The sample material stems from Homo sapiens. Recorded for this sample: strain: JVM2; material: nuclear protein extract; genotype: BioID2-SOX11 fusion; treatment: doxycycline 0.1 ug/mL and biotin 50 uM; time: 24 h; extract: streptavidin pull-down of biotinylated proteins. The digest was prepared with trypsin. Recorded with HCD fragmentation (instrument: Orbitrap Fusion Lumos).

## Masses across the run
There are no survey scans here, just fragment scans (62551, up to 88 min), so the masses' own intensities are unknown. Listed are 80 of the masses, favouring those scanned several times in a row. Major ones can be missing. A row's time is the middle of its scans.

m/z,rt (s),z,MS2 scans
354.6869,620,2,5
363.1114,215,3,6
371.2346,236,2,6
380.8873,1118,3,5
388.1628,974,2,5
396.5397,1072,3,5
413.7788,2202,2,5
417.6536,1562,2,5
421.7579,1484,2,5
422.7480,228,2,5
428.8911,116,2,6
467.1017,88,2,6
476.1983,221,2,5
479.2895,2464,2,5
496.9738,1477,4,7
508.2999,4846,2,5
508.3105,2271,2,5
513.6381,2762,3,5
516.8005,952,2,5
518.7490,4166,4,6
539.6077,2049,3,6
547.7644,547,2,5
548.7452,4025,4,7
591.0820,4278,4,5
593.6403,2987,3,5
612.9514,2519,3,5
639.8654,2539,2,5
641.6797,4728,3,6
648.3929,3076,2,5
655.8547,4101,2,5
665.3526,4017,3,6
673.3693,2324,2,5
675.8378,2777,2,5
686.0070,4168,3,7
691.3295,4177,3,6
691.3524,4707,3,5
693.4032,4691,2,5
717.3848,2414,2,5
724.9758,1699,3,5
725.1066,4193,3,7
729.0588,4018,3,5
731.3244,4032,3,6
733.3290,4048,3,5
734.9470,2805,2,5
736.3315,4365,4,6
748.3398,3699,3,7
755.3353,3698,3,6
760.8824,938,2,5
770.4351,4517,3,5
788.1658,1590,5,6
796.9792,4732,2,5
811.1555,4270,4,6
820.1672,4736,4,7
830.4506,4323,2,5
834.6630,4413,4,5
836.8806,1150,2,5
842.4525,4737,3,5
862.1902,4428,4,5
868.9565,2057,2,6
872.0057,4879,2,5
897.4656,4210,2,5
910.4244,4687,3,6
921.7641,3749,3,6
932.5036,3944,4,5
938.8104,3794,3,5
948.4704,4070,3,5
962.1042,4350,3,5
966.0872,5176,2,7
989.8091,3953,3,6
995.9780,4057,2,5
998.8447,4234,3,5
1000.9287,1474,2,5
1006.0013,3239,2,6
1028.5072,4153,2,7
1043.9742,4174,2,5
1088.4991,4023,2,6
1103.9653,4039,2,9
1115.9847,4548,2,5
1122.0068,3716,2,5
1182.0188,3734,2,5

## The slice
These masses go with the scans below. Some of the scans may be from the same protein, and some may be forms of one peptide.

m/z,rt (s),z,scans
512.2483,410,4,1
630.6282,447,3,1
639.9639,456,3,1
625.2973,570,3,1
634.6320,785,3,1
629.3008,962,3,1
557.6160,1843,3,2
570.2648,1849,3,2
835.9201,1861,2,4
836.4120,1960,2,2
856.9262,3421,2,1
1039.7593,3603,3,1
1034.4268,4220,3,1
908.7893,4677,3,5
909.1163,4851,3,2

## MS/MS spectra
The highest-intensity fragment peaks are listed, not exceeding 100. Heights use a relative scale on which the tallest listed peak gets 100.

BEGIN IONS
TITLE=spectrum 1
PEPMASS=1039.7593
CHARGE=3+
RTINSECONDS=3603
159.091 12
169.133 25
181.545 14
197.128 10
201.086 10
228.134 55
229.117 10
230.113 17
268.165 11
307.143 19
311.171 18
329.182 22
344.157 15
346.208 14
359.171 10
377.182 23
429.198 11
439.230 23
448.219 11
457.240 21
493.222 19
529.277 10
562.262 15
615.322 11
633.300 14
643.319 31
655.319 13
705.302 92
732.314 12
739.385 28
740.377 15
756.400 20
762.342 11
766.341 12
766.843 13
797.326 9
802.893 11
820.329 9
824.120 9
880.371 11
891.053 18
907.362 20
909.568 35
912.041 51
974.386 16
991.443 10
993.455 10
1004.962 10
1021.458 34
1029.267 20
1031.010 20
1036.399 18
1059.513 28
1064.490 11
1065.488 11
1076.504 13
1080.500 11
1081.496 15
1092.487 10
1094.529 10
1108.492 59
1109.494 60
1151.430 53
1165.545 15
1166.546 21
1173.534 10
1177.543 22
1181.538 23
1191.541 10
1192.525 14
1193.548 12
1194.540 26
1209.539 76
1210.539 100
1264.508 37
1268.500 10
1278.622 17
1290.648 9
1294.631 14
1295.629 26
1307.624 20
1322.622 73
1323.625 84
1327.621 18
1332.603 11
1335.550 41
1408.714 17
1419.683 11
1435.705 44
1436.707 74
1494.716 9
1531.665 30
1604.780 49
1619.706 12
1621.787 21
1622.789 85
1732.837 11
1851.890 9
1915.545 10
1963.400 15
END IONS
Fragment assignments:
mz,ion
307.143,y(2) +C[+57.0215]K
493.222,y(3) +W
705.302,y(5) +PD
820.329,y(6) +D
907.362,y(7) +S
1036.399,y(8) +E
1151.430,y(9) +D
1264.508,y(10) +L
1335.550,y(11) +A
1531.665,y(13) +PV
766.341,y(13)(2+)
201.086,b(2) +EA
429.198,b(4) +LD
974.386,b(9)
1268.500,b(11) +FM[+15.9949]
159.091,imm W
766.843,y(13)(2+) M+1
Proposed peptide: EALDTEEGEFM[+15.9949]AC[+57.0215]SPVALDESDPDWC[+57.0215]K
How sure: near certain
Lower-ranked matches: n/a
From: Transcription factor SOX-11 (SOX11, P35716)

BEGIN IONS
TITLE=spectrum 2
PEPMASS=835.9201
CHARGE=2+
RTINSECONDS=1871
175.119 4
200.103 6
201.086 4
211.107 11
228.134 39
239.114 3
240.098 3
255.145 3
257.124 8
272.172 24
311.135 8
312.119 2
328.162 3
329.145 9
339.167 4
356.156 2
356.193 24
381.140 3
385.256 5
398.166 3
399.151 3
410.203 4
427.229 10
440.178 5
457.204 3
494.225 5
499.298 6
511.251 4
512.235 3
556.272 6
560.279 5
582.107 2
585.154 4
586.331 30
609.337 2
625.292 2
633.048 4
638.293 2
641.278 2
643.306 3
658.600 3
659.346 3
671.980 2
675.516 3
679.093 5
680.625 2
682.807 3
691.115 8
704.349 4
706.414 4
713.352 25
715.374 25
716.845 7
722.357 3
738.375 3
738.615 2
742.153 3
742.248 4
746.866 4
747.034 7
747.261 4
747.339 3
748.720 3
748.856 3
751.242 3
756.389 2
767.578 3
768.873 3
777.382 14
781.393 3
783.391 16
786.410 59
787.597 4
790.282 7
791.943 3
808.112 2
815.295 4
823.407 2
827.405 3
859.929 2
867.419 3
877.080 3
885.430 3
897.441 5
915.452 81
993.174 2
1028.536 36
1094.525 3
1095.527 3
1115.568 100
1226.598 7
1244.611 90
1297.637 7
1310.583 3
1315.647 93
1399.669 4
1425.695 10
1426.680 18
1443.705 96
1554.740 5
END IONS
Fragment assignments:
mz,ion
175.119,y(1) +R
272.172,y(2) +P
385.256,y(3) +L
499.298,y(4) +N
586.331,y(5) +S
715.374,y(6) +E
786.410,y(7) +A
915.452,y(8) +E
1028.536,y(9) +L
1115.568,y(10) +S
1244.611,y(11) +E
1315.647,y(12) +A
1443.705,y(13) +Q
722.357,y(13)(2+)
228.134,b(2) +VQ
356.193,b(3) +Q
427.229,b(4) +A
556.272,b(5) +E
643.306,b(6) +S
756.389,b(7) +L
885.430,b(8) +E
1399.669,b(13)
255.145,y(2)-NH3
897.441,y(8)-H2O
1226.598,y(11)-H2O
1297.637,y(12)-H2O
1425.695,y(13)-H2O
1426.680,y(13)-NH3
713.352,y(13)-H2O(2+)
1554.740,y(14)-NH3
777.382,y(14)-H2O(2+)
211.107,b(2)-NH3
339.167,b(3)-NH3
410.203,b(4)-NH3
625.292,b(6)-H2O
738.375,b(7)-H2O
867.419,b(8)-H2O
827.405,parent-NH3(2+)
200.103,QA internal
201.086,AE internal
257.124,QQ internal
311.135,QAE-H2O internal
328.162,QQA internal
329.145,QAE internal
457.204,QQAE internal
Proposed peptide: VQQAESLEAESNLPR
How sure: near certain
Lower-ranked matches: n/a
From: Transcription factor SOX-11 (SOX11, P35716)

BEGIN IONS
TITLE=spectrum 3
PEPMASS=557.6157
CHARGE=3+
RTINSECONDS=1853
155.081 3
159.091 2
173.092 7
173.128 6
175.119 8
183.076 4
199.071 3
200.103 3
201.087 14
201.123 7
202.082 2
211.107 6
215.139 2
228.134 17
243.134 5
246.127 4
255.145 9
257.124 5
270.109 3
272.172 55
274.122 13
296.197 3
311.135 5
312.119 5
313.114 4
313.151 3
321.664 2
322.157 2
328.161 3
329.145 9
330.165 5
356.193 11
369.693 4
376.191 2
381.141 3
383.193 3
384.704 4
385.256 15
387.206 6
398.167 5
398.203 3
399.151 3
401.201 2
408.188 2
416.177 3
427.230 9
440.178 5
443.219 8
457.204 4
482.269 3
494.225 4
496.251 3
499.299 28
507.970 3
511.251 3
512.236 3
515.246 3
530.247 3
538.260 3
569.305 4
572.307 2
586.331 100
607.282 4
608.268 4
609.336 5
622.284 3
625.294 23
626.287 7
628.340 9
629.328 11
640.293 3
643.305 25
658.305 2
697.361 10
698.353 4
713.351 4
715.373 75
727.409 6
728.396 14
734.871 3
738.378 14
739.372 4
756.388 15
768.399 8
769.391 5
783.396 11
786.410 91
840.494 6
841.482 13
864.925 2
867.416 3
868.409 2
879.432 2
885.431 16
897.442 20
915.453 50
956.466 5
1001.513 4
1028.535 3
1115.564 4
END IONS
Same neutral mass as scan 2, in a different charge state and at about the same time. Shared peaks include scan 2's y(3), y(4), y(5), y(6), y(7), y(8), y(9) and y(10).
Fragment assignments:
mz,ion
175.119,y(1) +R
272.172,y(2) +P
385.256,y(3) +L
499.299,y(4) +N
586.331,y(5) +S
715.373,y(6) +E
786.410,y(7) +A
915.453,y(8) +E
1028.535,y(9) +L
1115.564,y(10) +S
228.134,b(2) +VQ
356.193,b(3) +Q
427.230,b(4) +A
643.305,b(6) +ES
756.388,b(7) +L
885.431,b(8) +E
956.466,b(9) +A
255.145,y(2)-NH3
482.269,y(4)-NH3
569.305,y(5)-NH3
697.361,y(6)-H2O
698.353,y(6)-NH3
768.399,y(7)-H2O
769.391,y(7)-NH3
384.704,y(7)-H2O(2+)
897.442,y(8)-H2O
713.351,y(13)-H2O(2+)
211.107,b(2)-NH3
538.260,b(5)-H2O
625.294,b(6)-H2O
738.378,b(7)-H2O
867.416,b(8)-H2O
868.409,b(8)-NH3
728.396,a(7)
173.092,AE-CO internal
173.128,SL-CO internal
183.076,AE-H2O internal
200.103,QA internal
201.087,AE internal
201.123,SL internal
202.082,SN internal
215.139,LE-CO internal
243.134,LE internal
257.124,QQ internal
311.135,QAE-H2O internal
328.161,QQA internal
329.145,QAE internal
330.165,ESL internal
401.201,AESL internal
416.177,QAES internal
457.204,QQAE internal
Proposed peptide: VQQAESLEAESNLPR
How sure: near certain
Lower-ranked matches: n/a
From: Transcription factor SOX-11 (SOX11, P35716)

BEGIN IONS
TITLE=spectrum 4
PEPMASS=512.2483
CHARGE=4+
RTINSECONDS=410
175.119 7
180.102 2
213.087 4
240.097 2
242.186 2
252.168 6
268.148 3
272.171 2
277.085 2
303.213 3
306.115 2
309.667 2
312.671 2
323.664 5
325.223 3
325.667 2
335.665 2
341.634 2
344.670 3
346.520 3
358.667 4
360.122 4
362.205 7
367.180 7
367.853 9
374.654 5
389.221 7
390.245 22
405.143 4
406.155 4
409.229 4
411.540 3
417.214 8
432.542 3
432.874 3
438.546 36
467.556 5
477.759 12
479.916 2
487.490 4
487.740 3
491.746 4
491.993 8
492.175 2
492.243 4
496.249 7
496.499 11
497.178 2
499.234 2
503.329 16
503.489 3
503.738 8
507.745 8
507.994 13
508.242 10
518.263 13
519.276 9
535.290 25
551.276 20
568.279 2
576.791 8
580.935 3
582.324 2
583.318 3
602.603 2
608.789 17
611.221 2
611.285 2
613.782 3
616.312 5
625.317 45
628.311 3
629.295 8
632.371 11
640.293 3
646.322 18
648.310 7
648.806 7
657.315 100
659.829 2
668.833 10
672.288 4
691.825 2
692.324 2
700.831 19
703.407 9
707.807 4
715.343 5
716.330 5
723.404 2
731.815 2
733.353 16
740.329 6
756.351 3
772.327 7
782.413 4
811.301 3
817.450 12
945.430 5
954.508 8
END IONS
Fragment assignments:
mz,ion
175.119,y(1) +R
303.213,y(2) +K
390.245,y(3) +S
503.329,y(4) +I
252.168,y(4)(2+)
632.371,y(5) +E
703.407,y(6) +A
817.450,y(7) +N
409.229,y(7)(2+)
954.508,y(8) +H
477.759,y(8)(2+)
551.276,y(9)(2+) +M[+15.9949]
367.853,y(9)(3+)
608.789,y(10)(2+) +D
657.315,y(11)(2+) +P
438.546,y(11)(3+)
700.831,y(12)(2+) +S
467.556,y(12)(3+)
242.186,b(2) +KI
389.221,b(3) +M[+15.9949]
518.263,b(4) +E
646.322,b(5) +Q
323.664,b(5)(2+)
733.353,b(6) +S
367.180,b(6)(2+)
945.430,b(8) +PD
672.288,b(11)(2+) +M[+15.9949]HN
707.807,b(12)(2+) +A
772.327,b(13)(2+) +E
519.276,y(9)-CH4SO(2+)
576.791,y(10)-CH4SO(2+)
625.317,y(11)-CH4SO(2+)
648.310,y(11)-H2O(2+)
648.806,y(11)-NH3(2+)
668.833,y(12)-CH4SO(2+)
691.825,y(12)-H2O(2+)
692.324,y(12)-NH3(2+)
756.351,y(13)-NH3(2+)
325.223,b(3)-CH4SO
582.324,b(5)-CH4SO
628.311,b(5)-H2O
629.295,b(5)-NH3
715.343,b(6)-H2O
716.330,b(6)-NH3
358.667,b(6)-NH3(2+)
496.249,parent-CH4SO(4+)
507.745,parent-H2O(4+)
507.994,parent-NH3(4+)
213.087,PD internal
277.085,M[+15.9949]E internal
360.122,PDM[+15.9949] internal
405.143,M[+15.9949]EQ internal
492.175,M[+15.9949]EQS internal
497.178,PDM[+15.9949]H internal
611.221,PDM[+15.9949]HN internal
496.499,parent-CH4SO(4+) M+1
508.242,parent-NH3(4+) M+1
Proposed peptide: KIM[+15.9949]EQSPDM[+15.9949]HNAEISKR
How sure: near certain
Lower-ranked matches: n/a
From: Transcription factor SOX-11 (SOX11, P35716) (or a close relative)

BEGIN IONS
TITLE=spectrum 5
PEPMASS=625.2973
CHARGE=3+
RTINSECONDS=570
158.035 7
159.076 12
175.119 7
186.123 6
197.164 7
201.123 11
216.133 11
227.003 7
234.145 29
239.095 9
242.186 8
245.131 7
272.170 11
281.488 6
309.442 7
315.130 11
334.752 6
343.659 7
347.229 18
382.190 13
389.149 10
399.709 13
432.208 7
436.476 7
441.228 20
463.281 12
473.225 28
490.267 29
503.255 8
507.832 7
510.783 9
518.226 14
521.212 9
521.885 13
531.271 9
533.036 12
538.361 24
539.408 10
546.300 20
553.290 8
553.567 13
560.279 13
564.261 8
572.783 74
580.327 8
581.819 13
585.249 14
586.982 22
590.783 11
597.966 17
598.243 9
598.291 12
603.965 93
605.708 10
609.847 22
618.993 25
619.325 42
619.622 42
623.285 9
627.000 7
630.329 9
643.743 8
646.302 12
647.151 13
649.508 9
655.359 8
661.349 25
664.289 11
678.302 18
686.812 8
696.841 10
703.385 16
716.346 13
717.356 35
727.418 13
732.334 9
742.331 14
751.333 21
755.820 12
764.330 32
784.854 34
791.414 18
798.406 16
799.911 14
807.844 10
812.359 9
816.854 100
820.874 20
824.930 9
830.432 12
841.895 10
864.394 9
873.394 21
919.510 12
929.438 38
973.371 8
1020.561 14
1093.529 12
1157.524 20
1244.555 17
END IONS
Fragment assignments:
mz,ion
234.145,y(2) +SK
347.229,y(3) +I
661.349,y(6) +NAE
798.406,y(7) +H
399.709,y(7)(2+)
473.225,y(8)(2+) +M[+15.9949]
1157.524,y(10) +PD
1244.555,y(11) +S
686.812,y(12)(2+) +Q
751.333,y(13)(2+) +E
816.854,y(14)(2+) +M
873.394,y(15)(2+) +I
242.186,b(2) +KI
630.329,b(5) +MEQ
717.356,b(6) +S
929.438,b(8) +PD
664.289,b(11)(2+) +M[+15.9949]HN
764.330,b(13)(2+) +AE
820.874,b(14)(2+) +I
864.394,b(15)(2+) +S
216.133,y(2)-H2O
441.228,y(8)-CH4SO(2+)
1093.529,y(10)-CH4SO
678.302,y(12)-NH3(2+)
742.331,y(13)-H2O(2+)
784.854,y(14)-CH4SO(2+)
807.844,y(14)-H2O(2+)
755.820,b(13)-NH3(2+)
812.359,b(14)-NH3(2+)
603.965,parent-CH4SO(3+)
619.622,parent-NH3(3+)
315.130,NAE internal
389.149,MEQ internal
Proposed peptide: KIMEQSPDM[+15.9949]HNAEISK
How sure: near certain
Lower-ranked matches: n/a
From: Transcription factor SOX-11 (SOX11, P35716) (or a close relative)

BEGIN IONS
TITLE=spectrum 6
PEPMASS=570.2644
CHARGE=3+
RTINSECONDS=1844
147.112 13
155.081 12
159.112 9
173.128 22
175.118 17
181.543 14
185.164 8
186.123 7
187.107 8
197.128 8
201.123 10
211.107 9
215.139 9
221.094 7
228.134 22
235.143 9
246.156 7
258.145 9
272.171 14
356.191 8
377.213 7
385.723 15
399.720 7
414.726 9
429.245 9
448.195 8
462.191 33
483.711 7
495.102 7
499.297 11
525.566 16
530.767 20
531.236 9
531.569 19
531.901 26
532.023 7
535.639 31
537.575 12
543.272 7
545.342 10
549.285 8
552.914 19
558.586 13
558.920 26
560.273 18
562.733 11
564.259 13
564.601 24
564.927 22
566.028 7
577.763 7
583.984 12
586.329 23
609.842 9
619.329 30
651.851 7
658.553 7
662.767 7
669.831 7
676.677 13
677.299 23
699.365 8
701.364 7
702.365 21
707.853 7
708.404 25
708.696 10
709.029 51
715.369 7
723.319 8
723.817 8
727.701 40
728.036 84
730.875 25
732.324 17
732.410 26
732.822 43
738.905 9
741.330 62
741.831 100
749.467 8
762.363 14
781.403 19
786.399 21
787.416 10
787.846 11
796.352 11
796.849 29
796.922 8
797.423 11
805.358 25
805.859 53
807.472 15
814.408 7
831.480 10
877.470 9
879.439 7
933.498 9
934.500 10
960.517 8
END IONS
Compared with scan 2, the neutral mass is about 37.95 Da heavier. The peaks in common include that scan's b(2), b(3), y(1), y(2), y(4), y(5) and y(6). Moved by the same mass, divided by the ion's charge: that scan's y(13)(2+) to 741.330.
Fragment assignments:
mz,ion
175.118,y(1) +R
272.171,y(2) +P
499.297,y(4) +NL
586.329,y(5) +S
715.369,y(6) +E
677.299,y(12)(2+)
741.330,y(13)(2+) +Q
805.358,y(14)(2+) +Q
228.134,b(2) +VQ
356.191,b(3) +Q
549.285,y(10)-H2O(2+)
732.324,y(13)-H2O(2+)
732.822,y(13)-NH3(2+)
796.352,y(14)-H2O(2+)
796.849,y(14)-NH3(2+)
211.107,b(2)-NH3
564.259,parent-H2O(3+)
741.831,y(13)(2+) M+1
Proposed peptide: VQQAESLEAESNLPR with a calcium ion in place of two protons (+37.947 Da); the site is not settled
How sure: very likely
Lower-ranked matches: n/a
From: Transcription factor SOX-11 (SOX11, P35716)

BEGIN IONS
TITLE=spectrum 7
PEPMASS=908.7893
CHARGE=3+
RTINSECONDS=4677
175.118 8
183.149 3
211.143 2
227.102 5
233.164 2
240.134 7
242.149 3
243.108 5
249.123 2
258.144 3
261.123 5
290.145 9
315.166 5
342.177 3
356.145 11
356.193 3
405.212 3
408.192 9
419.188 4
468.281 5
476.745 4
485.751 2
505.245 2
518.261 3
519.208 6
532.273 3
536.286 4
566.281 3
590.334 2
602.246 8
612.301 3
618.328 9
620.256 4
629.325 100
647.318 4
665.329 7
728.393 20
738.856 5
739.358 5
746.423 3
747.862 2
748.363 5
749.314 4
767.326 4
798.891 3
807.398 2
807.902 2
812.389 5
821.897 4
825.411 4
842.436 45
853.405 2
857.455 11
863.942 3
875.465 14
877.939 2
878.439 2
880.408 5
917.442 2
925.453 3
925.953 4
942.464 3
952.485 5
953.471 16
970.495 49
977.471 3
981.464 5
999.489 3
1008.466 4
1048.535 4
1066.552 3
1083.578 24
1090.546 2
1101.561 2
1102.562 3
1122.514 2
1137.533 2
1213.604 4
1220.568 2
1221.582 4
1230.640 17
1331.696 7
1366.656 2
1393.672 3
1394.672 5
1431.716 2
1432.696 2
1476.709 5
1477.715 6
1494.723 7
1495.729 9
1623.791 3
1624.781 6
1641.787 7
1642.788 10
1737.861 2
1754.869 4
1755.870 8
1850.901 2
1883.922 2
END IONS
Fragment assignments:
mz,ion
175.118,y(1) +R
290.145,y(2) +D
419.188,y(3) +E
532.273,y(4) +L
629.325,y(5) +P
315.166,y(5)(2+)
728.393,y(6) +V
842.436,y(7) +N
970.495,y(8) +Q
485.751,y(8)(2+)
1083.578,y(9) +I
1230.640,y(10) +F
1331.696,y(11) +T
1623.791,y(13) +EY
925.453,y(15)(2+) +PE
258.144,b(2) +EK
518.261,b(4) +PY
665.329,b(5) +F
875.465,b(7) +PI
1101.561,b(9) +PE
1393.672,b(11) +EY
1494.723,b(12) +T
747.862,b(12)(2+)
1641.787,b(13) +F
1754.869,b(14) +I
877.939,b(14)(2+)
612.301,y(5)-NH3
825.411,y(7)-NH3
952.485,y(8)-H2O
953.471,y(8)-NH3
476.745,y(8)-H2O(2+)
1066.552,y(9)-NH3
240.134,b(2)-H2O
647.318,b(5)-H2O
857.455,b(7)-H2O
1476.709,b(12)-H2O
738.856,b(12)-H2O(2+)
183.149,PI-CO internal
211.143,PI internal
227.102,PE internal
242.149,IQ internal
243.108,QN internal
249.123,TF internal
261.123,PY internal
342.177,QNV internal
356.145,PEE internal
356.193,IQN internal
408.192,PYF internal
505.245,PYFP internal
519.208,PEEY internal
536.286,KPYF internal
566.281,PIPEE internal
618.328,PYFPI internal
620.256,PEEYT internal
767.326,PEEYTF internal
739.358,b(12)-H2O(2+) M+1
878.439,b(14)(2+) M+1
925.953,y(15)(2+) M+1
1394.672,b(11) M+1
1477.715,b(12)-H2O M+1
1495.729,b(12) M+1
1624.781,y(13) M+1
1642.788,b(13) M+1
1755.870,b(14) M+1
Proposed peptide: EKPYFPIPEEYTFIQNVPLEDR
How sure: near certain
Lower-ranked matches: n/a
From: Heterogeneous nuclear ribonucleoprotein U (HNRNPU, Q00839)

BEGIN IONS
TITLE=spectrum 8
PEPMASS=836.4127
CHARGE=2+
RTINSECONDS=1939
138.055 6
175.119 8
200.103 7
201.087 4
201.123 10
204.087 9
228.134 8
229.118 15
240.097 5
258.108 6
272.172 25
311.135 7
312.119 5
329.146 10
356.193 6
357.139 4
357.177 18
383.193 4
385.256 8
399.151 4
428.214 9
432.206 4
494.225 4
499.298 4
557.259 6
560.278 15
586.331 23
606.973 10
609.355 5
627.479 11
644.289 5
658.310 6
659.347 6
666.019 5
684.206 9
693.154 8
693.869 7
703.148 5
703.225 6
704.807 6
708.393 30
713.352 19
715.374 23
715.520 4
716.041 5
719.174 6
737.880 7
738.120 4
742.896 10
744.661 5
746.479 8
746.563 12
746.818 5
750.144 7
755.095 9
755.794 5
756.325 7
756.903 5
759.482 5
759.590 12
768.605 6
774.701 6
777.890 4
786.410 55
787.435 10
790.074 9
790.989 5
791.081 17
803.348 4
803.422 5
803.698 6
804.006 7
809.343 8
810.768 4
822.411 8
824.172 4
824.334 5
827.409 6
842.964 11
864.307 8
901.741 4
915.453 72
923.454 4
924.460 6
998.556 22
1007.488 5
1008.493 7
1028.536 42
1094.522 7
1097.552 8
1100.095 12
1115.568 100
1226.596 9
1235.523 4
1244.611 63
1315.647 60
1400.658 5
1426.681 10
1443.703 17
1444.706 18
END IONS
Relative to scan 2, the neutral mass is about 0.99 Da heavier. The peaks in common include that scan's y(6), y(7), y(8), y(9), y(10), y(11), y(12) and y(13). Shifted by that mass: scan 2's b(2) to 229.118, b(3) to 357.177, b(4) to 428.214, b(5) to 557.259, b(6) to 644.289.
Fragment assignments:
mz,ion
175.119,y(1) +R
272.172,y(2) +P
385.256,y(3) +L
499.298,y(4) +N
586.331,y(5) +S
715.374,y(6) +E
786.410,y(7) +A
915.453,y(8) +E
1028.536,y(9) +L
1115.568,y(10) +S
1244.611,y(11) +E
1315.647,y(12) +A
1443.703,y(13) +Q
229.118,b(2) +VQ[+0.9840]
357.177,b(3) +Q
428.214,b(4) +A
557.259,b(5) +E
644.289,b(6) +S
1400.658,b(13)
1097.552,y(10)-H2O
1226.596,y(11)-H2O
1426.681,y(13)-NH3
713.352,y(13)-H2O(2+)
201.123,a(2)
827.409,parent-H2O(2+)
200.103,QA internal
201.087,AE internal
228.134,NL internal
258.108,Q[+0.9840]Q internal
329.146,Q[+0.9840]QA internal
1444.706,y(13) M+1
Proposed peptide: VQ[+0.9840]QAESLEAESNLPR
How sure: very likely
Lower-ranked matches: n/a
From: Transcription factor SOX-11 (SOX11, P35716)

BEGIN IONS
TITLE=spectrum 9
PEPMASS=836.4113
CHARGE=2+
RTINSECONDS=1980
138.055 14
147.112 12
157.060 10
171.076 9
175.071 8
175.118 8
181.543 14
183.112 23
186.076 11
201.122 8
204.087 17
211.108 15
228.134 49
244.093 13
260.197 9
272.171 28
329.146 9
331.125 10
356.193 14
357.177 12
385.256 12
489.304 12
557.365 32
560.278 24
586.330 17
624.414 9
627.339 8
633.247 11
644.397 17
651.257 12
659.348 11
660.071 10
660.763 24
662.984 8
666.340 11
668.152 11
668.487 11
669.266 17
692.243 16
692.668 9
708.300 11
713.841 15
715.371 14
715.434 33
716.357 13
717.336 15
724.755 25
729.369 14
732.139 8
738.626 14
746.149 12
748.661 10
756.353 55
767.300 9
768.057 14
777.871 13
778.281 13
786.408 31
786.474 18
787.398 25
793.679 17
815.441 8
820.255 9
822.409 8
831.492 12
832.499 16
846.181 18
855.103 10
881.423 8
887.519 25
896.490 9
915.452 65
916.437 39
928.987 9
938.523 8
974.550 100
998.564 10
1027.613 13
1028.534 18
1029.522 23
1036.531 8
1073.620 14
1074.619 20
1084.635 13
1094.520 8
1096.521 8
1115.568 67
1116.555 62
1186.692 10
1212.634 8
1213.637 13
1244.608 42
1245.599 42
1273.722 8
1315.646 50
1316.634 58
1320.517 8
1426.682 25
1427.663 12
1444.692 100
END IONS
Fragment assignments:
mz,ion
175.118,y(1) +R
272.171,y(2) +P
385.256,y(3) +L
586.330,y(5) +SN
715.371,y(6) +E
786.408,y(7) +A
915.452,y(8) +E
1028.534,y(9) +L
1115.568,y(10) +S
1244.608,y(11) +E
1315.646,y(12) +A
1444.692,y(13) +Q[+0.9840]
228.134,b(2) +VQ
357.177,b(3) +Q[+0.9840]
1426.682,y(13)-H2O
1427.663,y(13)-NH3
713.841,y(13)-H2O(2+)
777.871,y(14)-H2O(2+)
211.108,b(2)-NH3
329.146,QQ[+0.9840]A internal
331.125,ESN internal
Proposed peptide: VQQ[+0.9840]AESLEAESNLPR
How sure: toss-up
Lower-ranked matches: VQQAESLEAESN[+0.9840]LPR - long shot
The site of the modification is ambiguous.
From: Transcription factor SOX-11 (SOX11, P35716), if the peptide is right

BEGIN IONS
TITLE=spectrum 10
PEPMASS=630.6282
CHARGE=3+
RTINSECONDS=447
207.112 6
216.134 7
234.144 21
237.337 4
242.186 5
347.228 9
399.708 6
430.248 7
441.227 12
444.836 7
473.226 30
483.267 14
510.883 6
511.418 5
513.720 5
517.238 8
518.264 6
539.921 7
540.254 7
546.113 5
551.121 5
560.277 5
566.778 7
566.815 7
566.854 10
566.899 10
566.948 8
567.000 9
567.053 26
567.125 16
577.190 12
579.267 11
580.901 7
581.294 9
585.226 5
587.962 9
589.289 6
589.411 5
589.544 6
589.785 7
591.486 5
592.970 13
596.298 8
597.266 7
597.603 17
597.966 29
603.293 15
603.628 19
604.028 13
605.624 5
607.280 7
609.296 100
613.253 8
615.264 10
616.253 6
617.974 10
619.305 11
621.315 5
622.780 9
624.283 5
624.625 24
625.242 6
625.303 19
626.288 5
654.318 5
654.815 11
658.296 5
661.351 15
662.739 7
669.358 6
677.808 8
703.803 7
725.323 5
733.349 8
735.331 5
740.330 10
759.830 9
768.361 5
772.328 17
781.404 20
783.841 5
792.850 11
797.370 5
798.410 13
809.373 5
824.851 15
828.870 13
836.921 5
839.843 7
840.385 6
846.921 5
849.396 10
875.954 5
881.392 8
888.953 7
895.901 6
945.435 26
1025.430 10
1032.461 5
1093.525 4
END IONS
Relative to scan 5, this peptide measures about 15.99 Da heavier. Recurring here: scan 5's b(2), y(2), y(3), y(6), y(7) and y(7)(2+). Moved by the same mass, divided by the ion's charge: scan 5's b(6) to 733.349, b(8) to 945.435, b(13)(2+) to 772.328, b(14)(2+) to 828.870, y(14)(2+) to 824.851.
Fragment assignments:
mz,ion
234.144,y(2) +SK
347.228,y(3) +I
661.351,y(6) +NAE
798.410,y(7) +H
399.708,y(7)(2+)
579.267,y(10)(2+) +PDM[+15.9949]
622.780,y(11)(2+) +S
824.851,y(14)(2+) +M[+15.9949]EQ
881.392,y(15)(2+) +I
242.186,b(2) +KI
518.264,b(4) +M[+15.9949]E
733.349,b(6) +QS
945.435,b(8) +PD
615.264,b(10)(2+) +M[+15.9949]H
772.328,b(13)(2+) +NAE
828.870,b(14)(2+) +I
216.134,y(2)-H2O
1093.525,y(10)-CH4SO
677.808,y(12)-H2O(2+)
792.850,y(14)-CH4SO(2+)
849.396,y(15)-CH4SO(2+)
669.358,b(6)-CH4SO
609.296,parent-CH4SO(3+)
624.625,parent-H2O(3+)
Proposed peptide: KIM[+15.9949]EQSPDM[+15.9949]HNAEISK
How sure: near certain
Lower-ranked matches: n/a
From: Transcription factor SOX-11 (SOX11, P35716) (or a close relative)

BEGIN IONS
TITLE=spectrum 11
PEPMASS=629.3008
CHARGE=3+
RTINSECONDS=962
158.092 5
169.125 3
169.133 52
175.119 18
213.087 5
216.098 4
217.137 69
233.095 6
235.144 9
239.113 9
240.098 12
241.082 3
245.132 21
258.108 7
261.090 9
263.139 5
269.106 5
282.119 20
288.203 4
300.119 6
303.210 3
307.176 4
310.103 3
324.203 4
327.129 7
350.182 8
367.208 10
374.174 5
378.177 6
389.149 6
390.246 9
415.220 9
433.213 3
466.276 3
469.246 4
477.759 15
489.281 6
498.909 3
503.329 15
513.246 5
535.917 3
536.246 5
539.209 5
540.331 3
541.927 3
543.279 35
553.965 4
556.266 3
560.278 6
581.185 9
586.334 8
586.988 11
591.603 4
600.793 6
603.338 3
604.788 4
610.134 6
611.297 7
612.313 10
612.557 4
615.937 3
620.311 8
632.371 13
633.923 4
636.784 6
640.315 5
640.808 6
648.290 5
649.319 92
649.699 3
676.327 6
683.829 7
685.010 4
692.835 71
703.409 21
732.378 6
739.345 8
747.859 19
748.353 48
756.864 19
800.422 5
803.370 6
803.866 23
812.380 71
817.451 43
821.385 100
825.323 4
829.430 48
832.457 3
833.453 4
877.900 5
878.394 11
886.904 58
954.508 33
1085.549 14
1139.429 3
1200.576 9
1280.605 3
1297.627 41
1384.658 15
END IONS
Relative to scan 4, this peptide measures about 160.08 Da lighter. Recurring here: that scan's y(2), y(3), y(4), y(5), y(6), y(7), y(8) and y(8)(2+).
Fragment assignments:
mz,ion
175.119,y(1) +R
303.210,y(2) +K
390.246,y(3) +S
503.329,y(4) +I
632.371,y(5) +E
703.409,y(6) +A
817.451,y(7) +N
954.508,y(8) +H
477.759,y(8)(2+)
1085.549,y(9) +M
543.279,y(9)(2+)
1200.576,y(10) +D
600.793,y(10)(2+)
1297.627,y(11) +P
649.319,y(11)(2+)
1384.658,y(12) +S
692.835,y(12)(2+)
756.864,y(13)(2+) +Q
821.385,y(14)(2+) +E
886.904,y(15)(2+) +M
591.603,y(15)(3+)
245.132,b(2) +IM
374.174,b(3) +E
158.092,y(1)-NH3
800.422,y(7)-NH3
469.246,y(8)-NH3(2+)
1280.605,y(11)-NH3
640.315,y(11)-H2O(2+)
640.808,y(11)-NH3(2+)
683.829,y(12)-H2O(2+)
747.859,y(13)-H2O(2+)
748.353,y(13)-NH3(2+)
812.380,y(14)-H2O(2+)
877.900,y(15)-H2O(2+)
878.394,y(15)-NH3(2+)
217.137,a(2)
213.087,PD internal
216.098,QS internal
233.095,ME-CO internal
240.098,EQ-H2O internal
258.108,EQ internal
261.090,ME internal
269.106,MH internal
300.119,SPD internal
389.149,MEQ internal
Proposed peptide: IMEQSPDMHNAEISKR
How sure: near certain
Lower-ranked matches: n/a
From: Transcription factor SOX-11 (SOX11, P35716) (or a close relative)

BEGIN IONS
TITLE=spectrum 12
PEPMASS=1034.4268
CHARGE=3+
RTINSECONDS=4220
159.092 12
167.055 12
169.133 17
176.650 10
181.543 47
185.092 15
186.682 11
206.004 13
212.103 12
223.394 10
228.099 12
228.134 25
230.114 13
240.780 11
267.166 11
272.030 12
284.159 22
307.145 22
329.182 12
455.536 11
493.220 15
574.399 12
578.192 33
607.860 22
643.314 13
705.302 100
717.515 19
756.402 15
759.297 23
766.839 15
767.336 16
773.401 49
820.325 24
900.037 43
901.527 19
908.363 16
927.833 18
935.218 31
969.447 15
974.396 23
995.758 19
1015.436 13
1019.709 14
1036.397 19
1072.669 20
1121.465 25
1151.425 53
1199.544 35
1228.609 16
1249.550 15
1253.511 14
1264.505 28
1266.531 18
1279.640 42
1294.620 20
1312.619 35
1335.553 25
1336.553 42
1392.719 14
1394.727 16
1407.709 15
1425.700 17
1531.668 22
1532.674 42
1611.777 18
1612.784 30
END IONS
Against scan 1, this peptide measures about 16.00 Da lighter. Shared peaks include that scan's y(3), y(5), y(6), y(8), y(9), y(10), y(11) and y(13).
Fragment assignments:
mz,ion
307.145,y(2) +C[+57.0215]K
493.220,y(3) +W
705.302,y(5) +PD
820.325,y(6) +D
1036.397,y(8) +ES
1151.425,y(9) +D
1264.505,y(10) +L
1335.553,y(11) +A
1531.668,y(13) +PV
974.396,b(9)
1121.465,b(10) +F
284.159,SPV internal
159.092,imm W
Proposed peptide: EALDTEEGEFMAC[+57.0215]SPVALDESDPDWC[+57.0215]K
How sure: very likely
Lower-ranked matches: n/a
From: Transcription factor SOX-11 (SOX11, P35716)

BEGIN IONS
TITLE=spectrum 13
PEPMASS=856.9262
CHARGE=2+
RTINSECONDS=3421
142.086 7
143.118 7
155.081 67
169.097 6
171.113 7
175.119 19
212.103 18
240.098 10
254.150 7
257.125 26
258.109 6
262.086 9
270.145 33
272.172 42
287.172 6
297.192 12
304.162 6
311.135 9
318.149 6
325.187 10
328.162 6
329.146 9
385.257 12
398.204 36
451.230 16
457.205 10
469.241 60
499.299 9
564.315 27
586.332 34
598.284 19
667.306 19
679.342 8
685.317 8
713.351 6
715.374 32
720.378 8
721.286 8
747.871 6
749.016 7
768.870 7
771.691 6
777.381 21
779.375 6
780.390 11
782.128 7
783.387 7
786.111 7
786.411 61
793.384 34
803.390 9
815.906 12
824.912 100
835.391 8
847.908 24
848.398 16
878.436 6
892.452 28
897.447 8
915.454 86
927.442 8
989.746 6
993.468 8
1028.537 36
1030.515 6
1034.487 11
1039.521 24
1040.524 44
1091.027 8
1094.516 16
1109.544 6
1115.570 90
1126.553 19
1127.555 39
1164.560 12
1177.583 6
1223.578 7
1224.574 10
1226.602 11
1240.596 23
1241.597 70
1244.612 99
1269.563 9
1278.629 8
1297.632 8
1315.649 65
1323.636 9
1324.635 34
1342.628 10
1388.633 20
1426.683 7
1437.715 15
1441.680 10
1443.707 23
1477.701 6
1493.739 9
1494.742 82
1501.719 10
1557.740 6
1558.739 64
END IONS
Relative to scan 2, this peptide measures about 42.01 Da heavier. Recurring here: scan 2's y(6), y(7), y(8), y(9), y(10), y(11), y(12) and y(13). Moved by the same mass: scan 2's b(2) to 270.145, b(3) to 398.204, b(4) to 469.241, b(5) to 598.284, b(6) to 685.317.
Fragment assignments:
mz,ion
175.119,y(1) +R
272.172,y(2) +P
385.257,y(3) +L
499.299,y(4) +N
586.332,y(5) +S
715.374,y(6) +E
786.411,y(7) +A
915.454,y(8) +E
1028.537,y(9) +L
1115.570,y(10) +S
1244.612,y(11) +E
1315.649,y(12) +A
1443.707,y(13) +Q
142.086,b(1) +[+42.0106]-V
270.145,b(2) +Q
398.204,b(3) +Q
469.241,b(4) +A
598.284,b(5) +E
685.317,b(6) +S
927.442,b(8) +LE
1441.680,b(13)
897.447,y(8)-H2O
1226.602,y(11)-H2O
1297.632,y(12)-H2O
1426.683,y(13)-NH3
713.351,y(13)-H2O(2+)
777.381,y(14)-H2O(2+)
451.230,b(4)-H2O
667.306,b(6)-H2O
780.390,b(7)-H2O
257.125,QQ internal
311.135,QAE-H2O internal
325.187,NLP internal
328.162,QQA internal
329.146,QAE internal
457.205,QQAE internal
Proposed peptide: [+42.0106]-VQQAESLEAESNLPR
How sure: near certain
Lower-ranked matches: n/a
From: Transcription factor SOX-11 (SOX11, P35716)

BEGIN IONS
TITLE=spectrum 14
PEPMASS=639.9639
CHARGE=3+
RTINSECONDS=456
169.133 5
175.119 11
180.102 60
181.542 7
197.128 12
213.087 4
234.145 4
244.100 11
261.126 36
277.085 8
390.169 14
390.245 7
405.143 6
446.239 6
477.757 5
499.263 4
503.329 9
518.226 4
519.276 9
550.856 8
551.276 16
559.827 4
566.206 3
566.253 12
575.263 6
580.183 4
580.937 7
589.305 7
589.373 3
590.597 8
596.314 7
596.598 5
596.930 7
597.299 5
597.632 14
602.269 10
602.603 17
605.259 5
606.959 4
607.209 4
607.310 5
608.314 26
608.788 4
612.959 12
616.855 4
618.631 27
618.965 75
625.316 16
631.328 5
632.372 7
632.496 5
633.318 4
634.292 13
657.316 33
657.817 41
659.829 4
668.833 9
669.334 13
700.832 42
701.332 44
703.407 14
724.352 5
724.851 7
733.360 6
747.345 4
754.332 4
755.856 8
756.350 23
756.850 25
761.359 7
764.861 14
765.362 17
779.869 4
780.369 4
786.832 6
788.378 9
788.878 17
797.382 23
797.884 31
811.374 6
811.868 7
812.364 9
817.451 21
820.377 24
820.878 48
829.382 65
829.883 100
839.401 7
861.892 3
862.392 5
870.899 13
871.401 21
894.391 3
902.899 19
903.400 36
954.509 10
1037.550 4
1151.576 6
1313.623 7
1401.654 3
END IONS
Against scan 11, the neutral mass is about 31.99 Da heavier. Recurring here: scan 11's y(1), y(3), y(4), y(5), y(6), y(7), y(8) and y(8)(2+). Shifted by that mass, divided by the ion's charge: scan 11's y(15)(2+) to 902.899, y(15)(3+) to 602.269.
Fragment assignments:
mz,ion
175.119,y(1) +R
390.245,y(3) +SK
503.329,y(4) +I
632.372,y(5) +E
703.407,y(6) +A
817.451,y(7) +N
954.509,y(8) +H
477.757,y(8)(2+)
551.276,y(9)(2+) +M[+15.9949]
608.788,y(10)(2+) +D
1313.623,y(11) +P
657.316,y(11)(2+)
700.832,y(12)(2+) +S
764.861,y(13)(2+) +Q
829.382,y(14)(2+) +E
902.899,y(15)(2+) +M[+15.9949]
602.269,y(15)(3+)
261.126,b(2) +IM[+15.9949]
390.169,b(3) +E
518.226,b(4) +Q
605.259,b(5) +S
1037.550,y(9)-CH4SO
519.276,y(9)-CH4SO(2+)
625.316,y(11)-CH4SO(2+)
668.833,y(12)-CH4SO(2+)
755.856,y(13)-H2O(2+)
756.350,y(13)-NH3(2+)
797.382,y(14)-CH4SO(2+)
820.377,y(14)-H2O(2+)
870.899,y(15)-CH4SO(2+)
894.391,y(15)-NH3(2+)
197.128,b(2)-CH4SO
618.631,parent-CH4SO(3+)
634.292,parent-NH3(3+)
405.143,M[+15.9949]EQ internal
602.603,y(15)(3+) M+1
657.817,y(11)(2+) M+1
669.334,y(12)-CH4SO(2+) M+1
701.332,y(12)(2+) M+1
756.850,y(13)-NH3(2+) M+1
765.362,y(13)(2+) M+1
797.884,y(14)-CH4SO(2+) M+1
829.883,y(14)(2+) M+1
871.401,y(15)-CH4SO(2+) M+1
903.400,y(15)(2+) M+1
Proposed peptide: IM[+15.9949]EQSPDM[+15.9949]HNAEISKR
How sure: near certain
Lower-ranked matches: n/a
From: Transcription factor SOX-11 (SOX11, P35716) (or a close relative)

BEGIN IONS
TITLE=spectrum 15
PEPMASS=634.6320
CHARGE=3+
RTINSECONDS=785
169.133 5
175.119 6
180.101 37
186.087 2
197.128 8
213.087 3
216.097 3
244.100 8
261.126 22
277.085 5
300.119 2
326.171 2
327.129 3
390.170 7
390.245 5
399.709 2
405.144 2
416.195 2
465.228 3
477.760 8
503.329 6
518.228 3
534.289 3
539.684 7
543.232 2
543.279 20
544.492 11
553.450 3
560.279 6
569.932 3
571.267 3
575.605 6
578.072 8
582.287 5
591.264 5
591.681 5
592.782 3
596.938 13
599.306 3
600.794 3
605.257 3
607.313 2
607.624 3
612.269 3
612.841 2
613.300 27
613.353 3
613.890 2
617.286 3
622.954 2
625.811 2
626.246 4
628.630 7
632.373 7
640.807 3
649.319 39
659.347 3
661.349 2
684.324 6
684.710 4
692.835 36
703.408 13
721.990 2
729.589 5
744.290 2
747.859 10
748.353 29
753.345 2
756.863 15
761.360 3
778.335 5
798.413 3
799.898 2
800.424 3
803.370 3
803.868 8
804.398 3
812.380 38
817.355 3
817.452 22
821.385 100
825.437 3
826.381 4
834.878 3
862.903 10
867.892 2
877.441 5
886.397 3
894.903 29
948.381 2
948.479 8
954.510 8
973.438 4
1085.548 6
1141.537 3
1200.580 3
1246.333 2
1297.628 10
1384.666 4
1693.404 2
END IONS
Relative to scan 14, this peptide measures about 16.00 Da lighter. The peaks in common include that scan's y(1), y(3), y(4), y(5), y(6), y(7), y(8) and y(8)(2+). Shifted by that mass, divided by the ion's charge: that scan's y(9)(2+) to 543.279, y(10)(2+) to 600.794, y(11) to 1297.628, y(11)(2+) to 649.319, y(12)(2+) to 692.835.
Fragment assignments:
mz,ion
175.119,y(1) +R
390.245,y(3) +SK
503.329,y(4) +I
632.373,y(5) +E
703.408,y(6) +A
817.452,y(7) +N
954.510,y(8) +H
477.760,y(8)(2+)
1085.548,y(9) +M
543.279,y(9)(2+)
1200.580,y(10) +D
600.794,y(10)(2+)
1297.628,y(11) +P
649.319,y(11)(2+)
1384.666,y(12) +S
692.835,y(12)(2+)
756.863,y(13)(2+) +Q
821.385,y(14)(2+) +E
894.903,y(15)(2+) +M[+15.9949]
596.938,y(15)(3+)
261.126,b(2) +IM[+15.9949]
390.170,b(3) +E
518.228,b(4) +Q
605.257,b(5) +S
948.381,b(8) +PDM
800.424,y(7)-NH3
640.807,y(11)-NH3(2+)
684.324,y(12)-NH3(2+)
747.859,y(13)-H2O(2+)
748.353,y(13)-NH3(2+)
812.380,y(14)-H2O(2+)
862.903,y(15)-CH4SO(2+)
886.397,y(15)-NH3(2+)
197.128,b(2)-CH4SO
326.171,b(3)-CH4SO
753.345,b(7)-CH4SO
613.300,parent-CH4SO(3+)
628.630,parent-H2O(3+)
186.087,NA internal
213.087,PD internal
216.097,QS internal
277.085,M[+15.9949]E internal
300.119,SPD internal
405.144,M[+15.9949]EQ internal
Proposed peptide: IM[+15.9949]EQSPDMHNAEISKR
How sure: near certain
Lower-ranked matches: n/a
From: Transcription factor SOX-11 (SOX11, P35716) (or a close relative)

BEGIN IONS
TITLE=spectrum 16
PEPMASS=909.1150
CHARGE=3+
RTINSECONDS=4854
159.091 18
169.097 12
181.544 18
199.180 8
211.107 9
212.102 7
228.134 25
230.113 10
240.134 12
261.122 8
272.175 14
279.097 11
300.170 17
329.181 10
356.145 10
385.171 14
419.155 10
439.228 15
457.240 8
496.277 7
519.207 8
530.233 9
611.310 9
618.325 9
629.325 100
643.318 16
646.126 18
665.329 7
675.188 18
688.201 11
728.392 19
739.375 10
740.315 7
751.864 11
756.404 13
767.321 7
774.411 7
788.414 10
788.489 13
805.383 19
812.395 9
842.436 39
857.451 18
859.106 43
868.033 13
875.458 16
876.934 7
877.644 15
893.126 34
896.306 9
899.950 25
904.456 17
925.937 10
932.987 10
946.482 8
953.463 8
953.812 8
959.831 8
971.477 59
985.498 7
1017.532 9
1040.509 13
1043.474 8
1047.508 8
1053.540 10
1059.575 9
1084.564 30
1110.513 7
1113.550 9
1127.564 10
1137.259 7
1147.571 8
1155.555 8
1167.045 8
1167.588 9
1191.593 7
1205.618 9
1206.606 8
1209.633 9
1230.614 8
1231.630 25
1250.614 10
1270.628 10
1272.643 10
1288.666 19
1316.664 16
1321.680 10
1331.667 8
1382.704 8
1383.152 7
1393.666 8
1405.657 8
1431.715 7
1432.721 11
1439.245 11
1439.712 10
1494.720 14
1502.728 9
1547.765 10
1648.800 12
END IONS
Compared with scan 7, the neutral mass is about 0.98 Da heavier. Shared peaks include that scan's b(5), b(7), b(11), b(12), y(5), y(6) and y(7). Moved by the same mass, divided by the ion's charge: scan 7's y(8) to 971.477, y(9) to 1084.564, y(10) to 1231.630, y(15)(2+) to 925.937.
Fragment assignments:
mz,ion
629.325,y(5)
728.392,y(6) +V
842.436,y(7) +N
971.477,y(8) +Q[+0.9840]
1084.564,y(9) +I
1231.630,y(10) +F
925.937,y(15)(2+)
665.329,b(5)
875.458,b(7) +PI
1230.614,b(10) +PEE
1393.666,b(11) +Y
1494.720,b(12) +T
611.310,y(5)-H2O
953.463,y(8)-H2O
739.375,y(12)-H2O(2+)
240.134,b(2)-H2O
169.097,b(3)-H2O(2+)
857.451,b(7)-H2O
812.395,b(13)-H2O(2+)
1040.509,b(17)-NH3(2+)
356.145,PEE internal
519.207,PEEY internal
618.325,PYFPI internal
767.321,PEEYTF internal
Proposed peptide: EKPYFPIPEEYTFIQ[+0.9840]NVPLEDR
How sure: very likely
Lower-ranked matches: n/a
From: Heterogeneous nuclear ribonucleoprotein U (HNRNPU, Q00839)

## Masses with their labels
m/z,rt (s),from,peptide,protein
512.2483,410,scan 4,KIM[+15.9949]EQSPDM[+15.9949]HNAEISKR,SOX11 (or a close relative)
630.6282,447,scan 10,KIM[+15.9949]EQSPDM[+15.9949]HNAEISK,SOX11 (or a close relative)
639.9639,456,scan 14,IM[+15.9949]EQSPDM[+15.9949]HNAEISKR,SOX11 (or a close relative)
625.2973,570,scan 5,KIMEQSPDM[+15.9949]HNAEISK,SOX11 (or a close relative)
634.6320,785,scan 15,IM[+15.9949]EQSPDMHNAEISKR,SOX11 (or a close relative)
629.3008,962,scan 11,IMEQSPDMHNAEISKR,SOX11 (or a close relative)
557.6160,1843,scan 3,VQQAESLEAESNLPR,SOX11
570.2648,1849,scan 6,"VQQAESLEAESNLPR, carrying a calcium ion in place of two protons (+37.947 Da) at an undetermined site",SOX11
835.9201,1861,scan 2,VQQAESLEAESNLPR,SOX11
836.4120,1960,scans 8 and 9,VQ[+0.9840]QAESLEAESNLPR,SOX11
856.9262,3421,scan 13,[+42.0106]-VQQAESLEAESNLPR,SOX11
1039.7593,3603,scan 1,EALDTEEGEFM[+15.9949]AC[+57.0215]SPVALDESDPDWC[+57.0215]K,SOX11
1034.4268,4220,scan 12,EALDTEEGEFMAC[+57.0215]SPVALDESDPDWC[+57.0215]K,SOX11
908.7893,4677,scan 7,EKPYFPIPEEYTFIQNVPLEDR,HNRNPU
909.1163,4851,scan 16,EKPYFPIPEEYTFIQ[+0.9840]NVPLEDR,HNRNPU

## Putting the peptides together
- Scans 1, 2, 3, 4, 5, 6, 8, 10, 11, 12, 13, 14 and 15: 5 peptides of Transcription factor SOX-11 (SOX11, P35716). These scans cover residues 2-43 and 66-82 of its 441 residues. 3 of the peptides could also come from a close relative. Scan 9 may belong here too.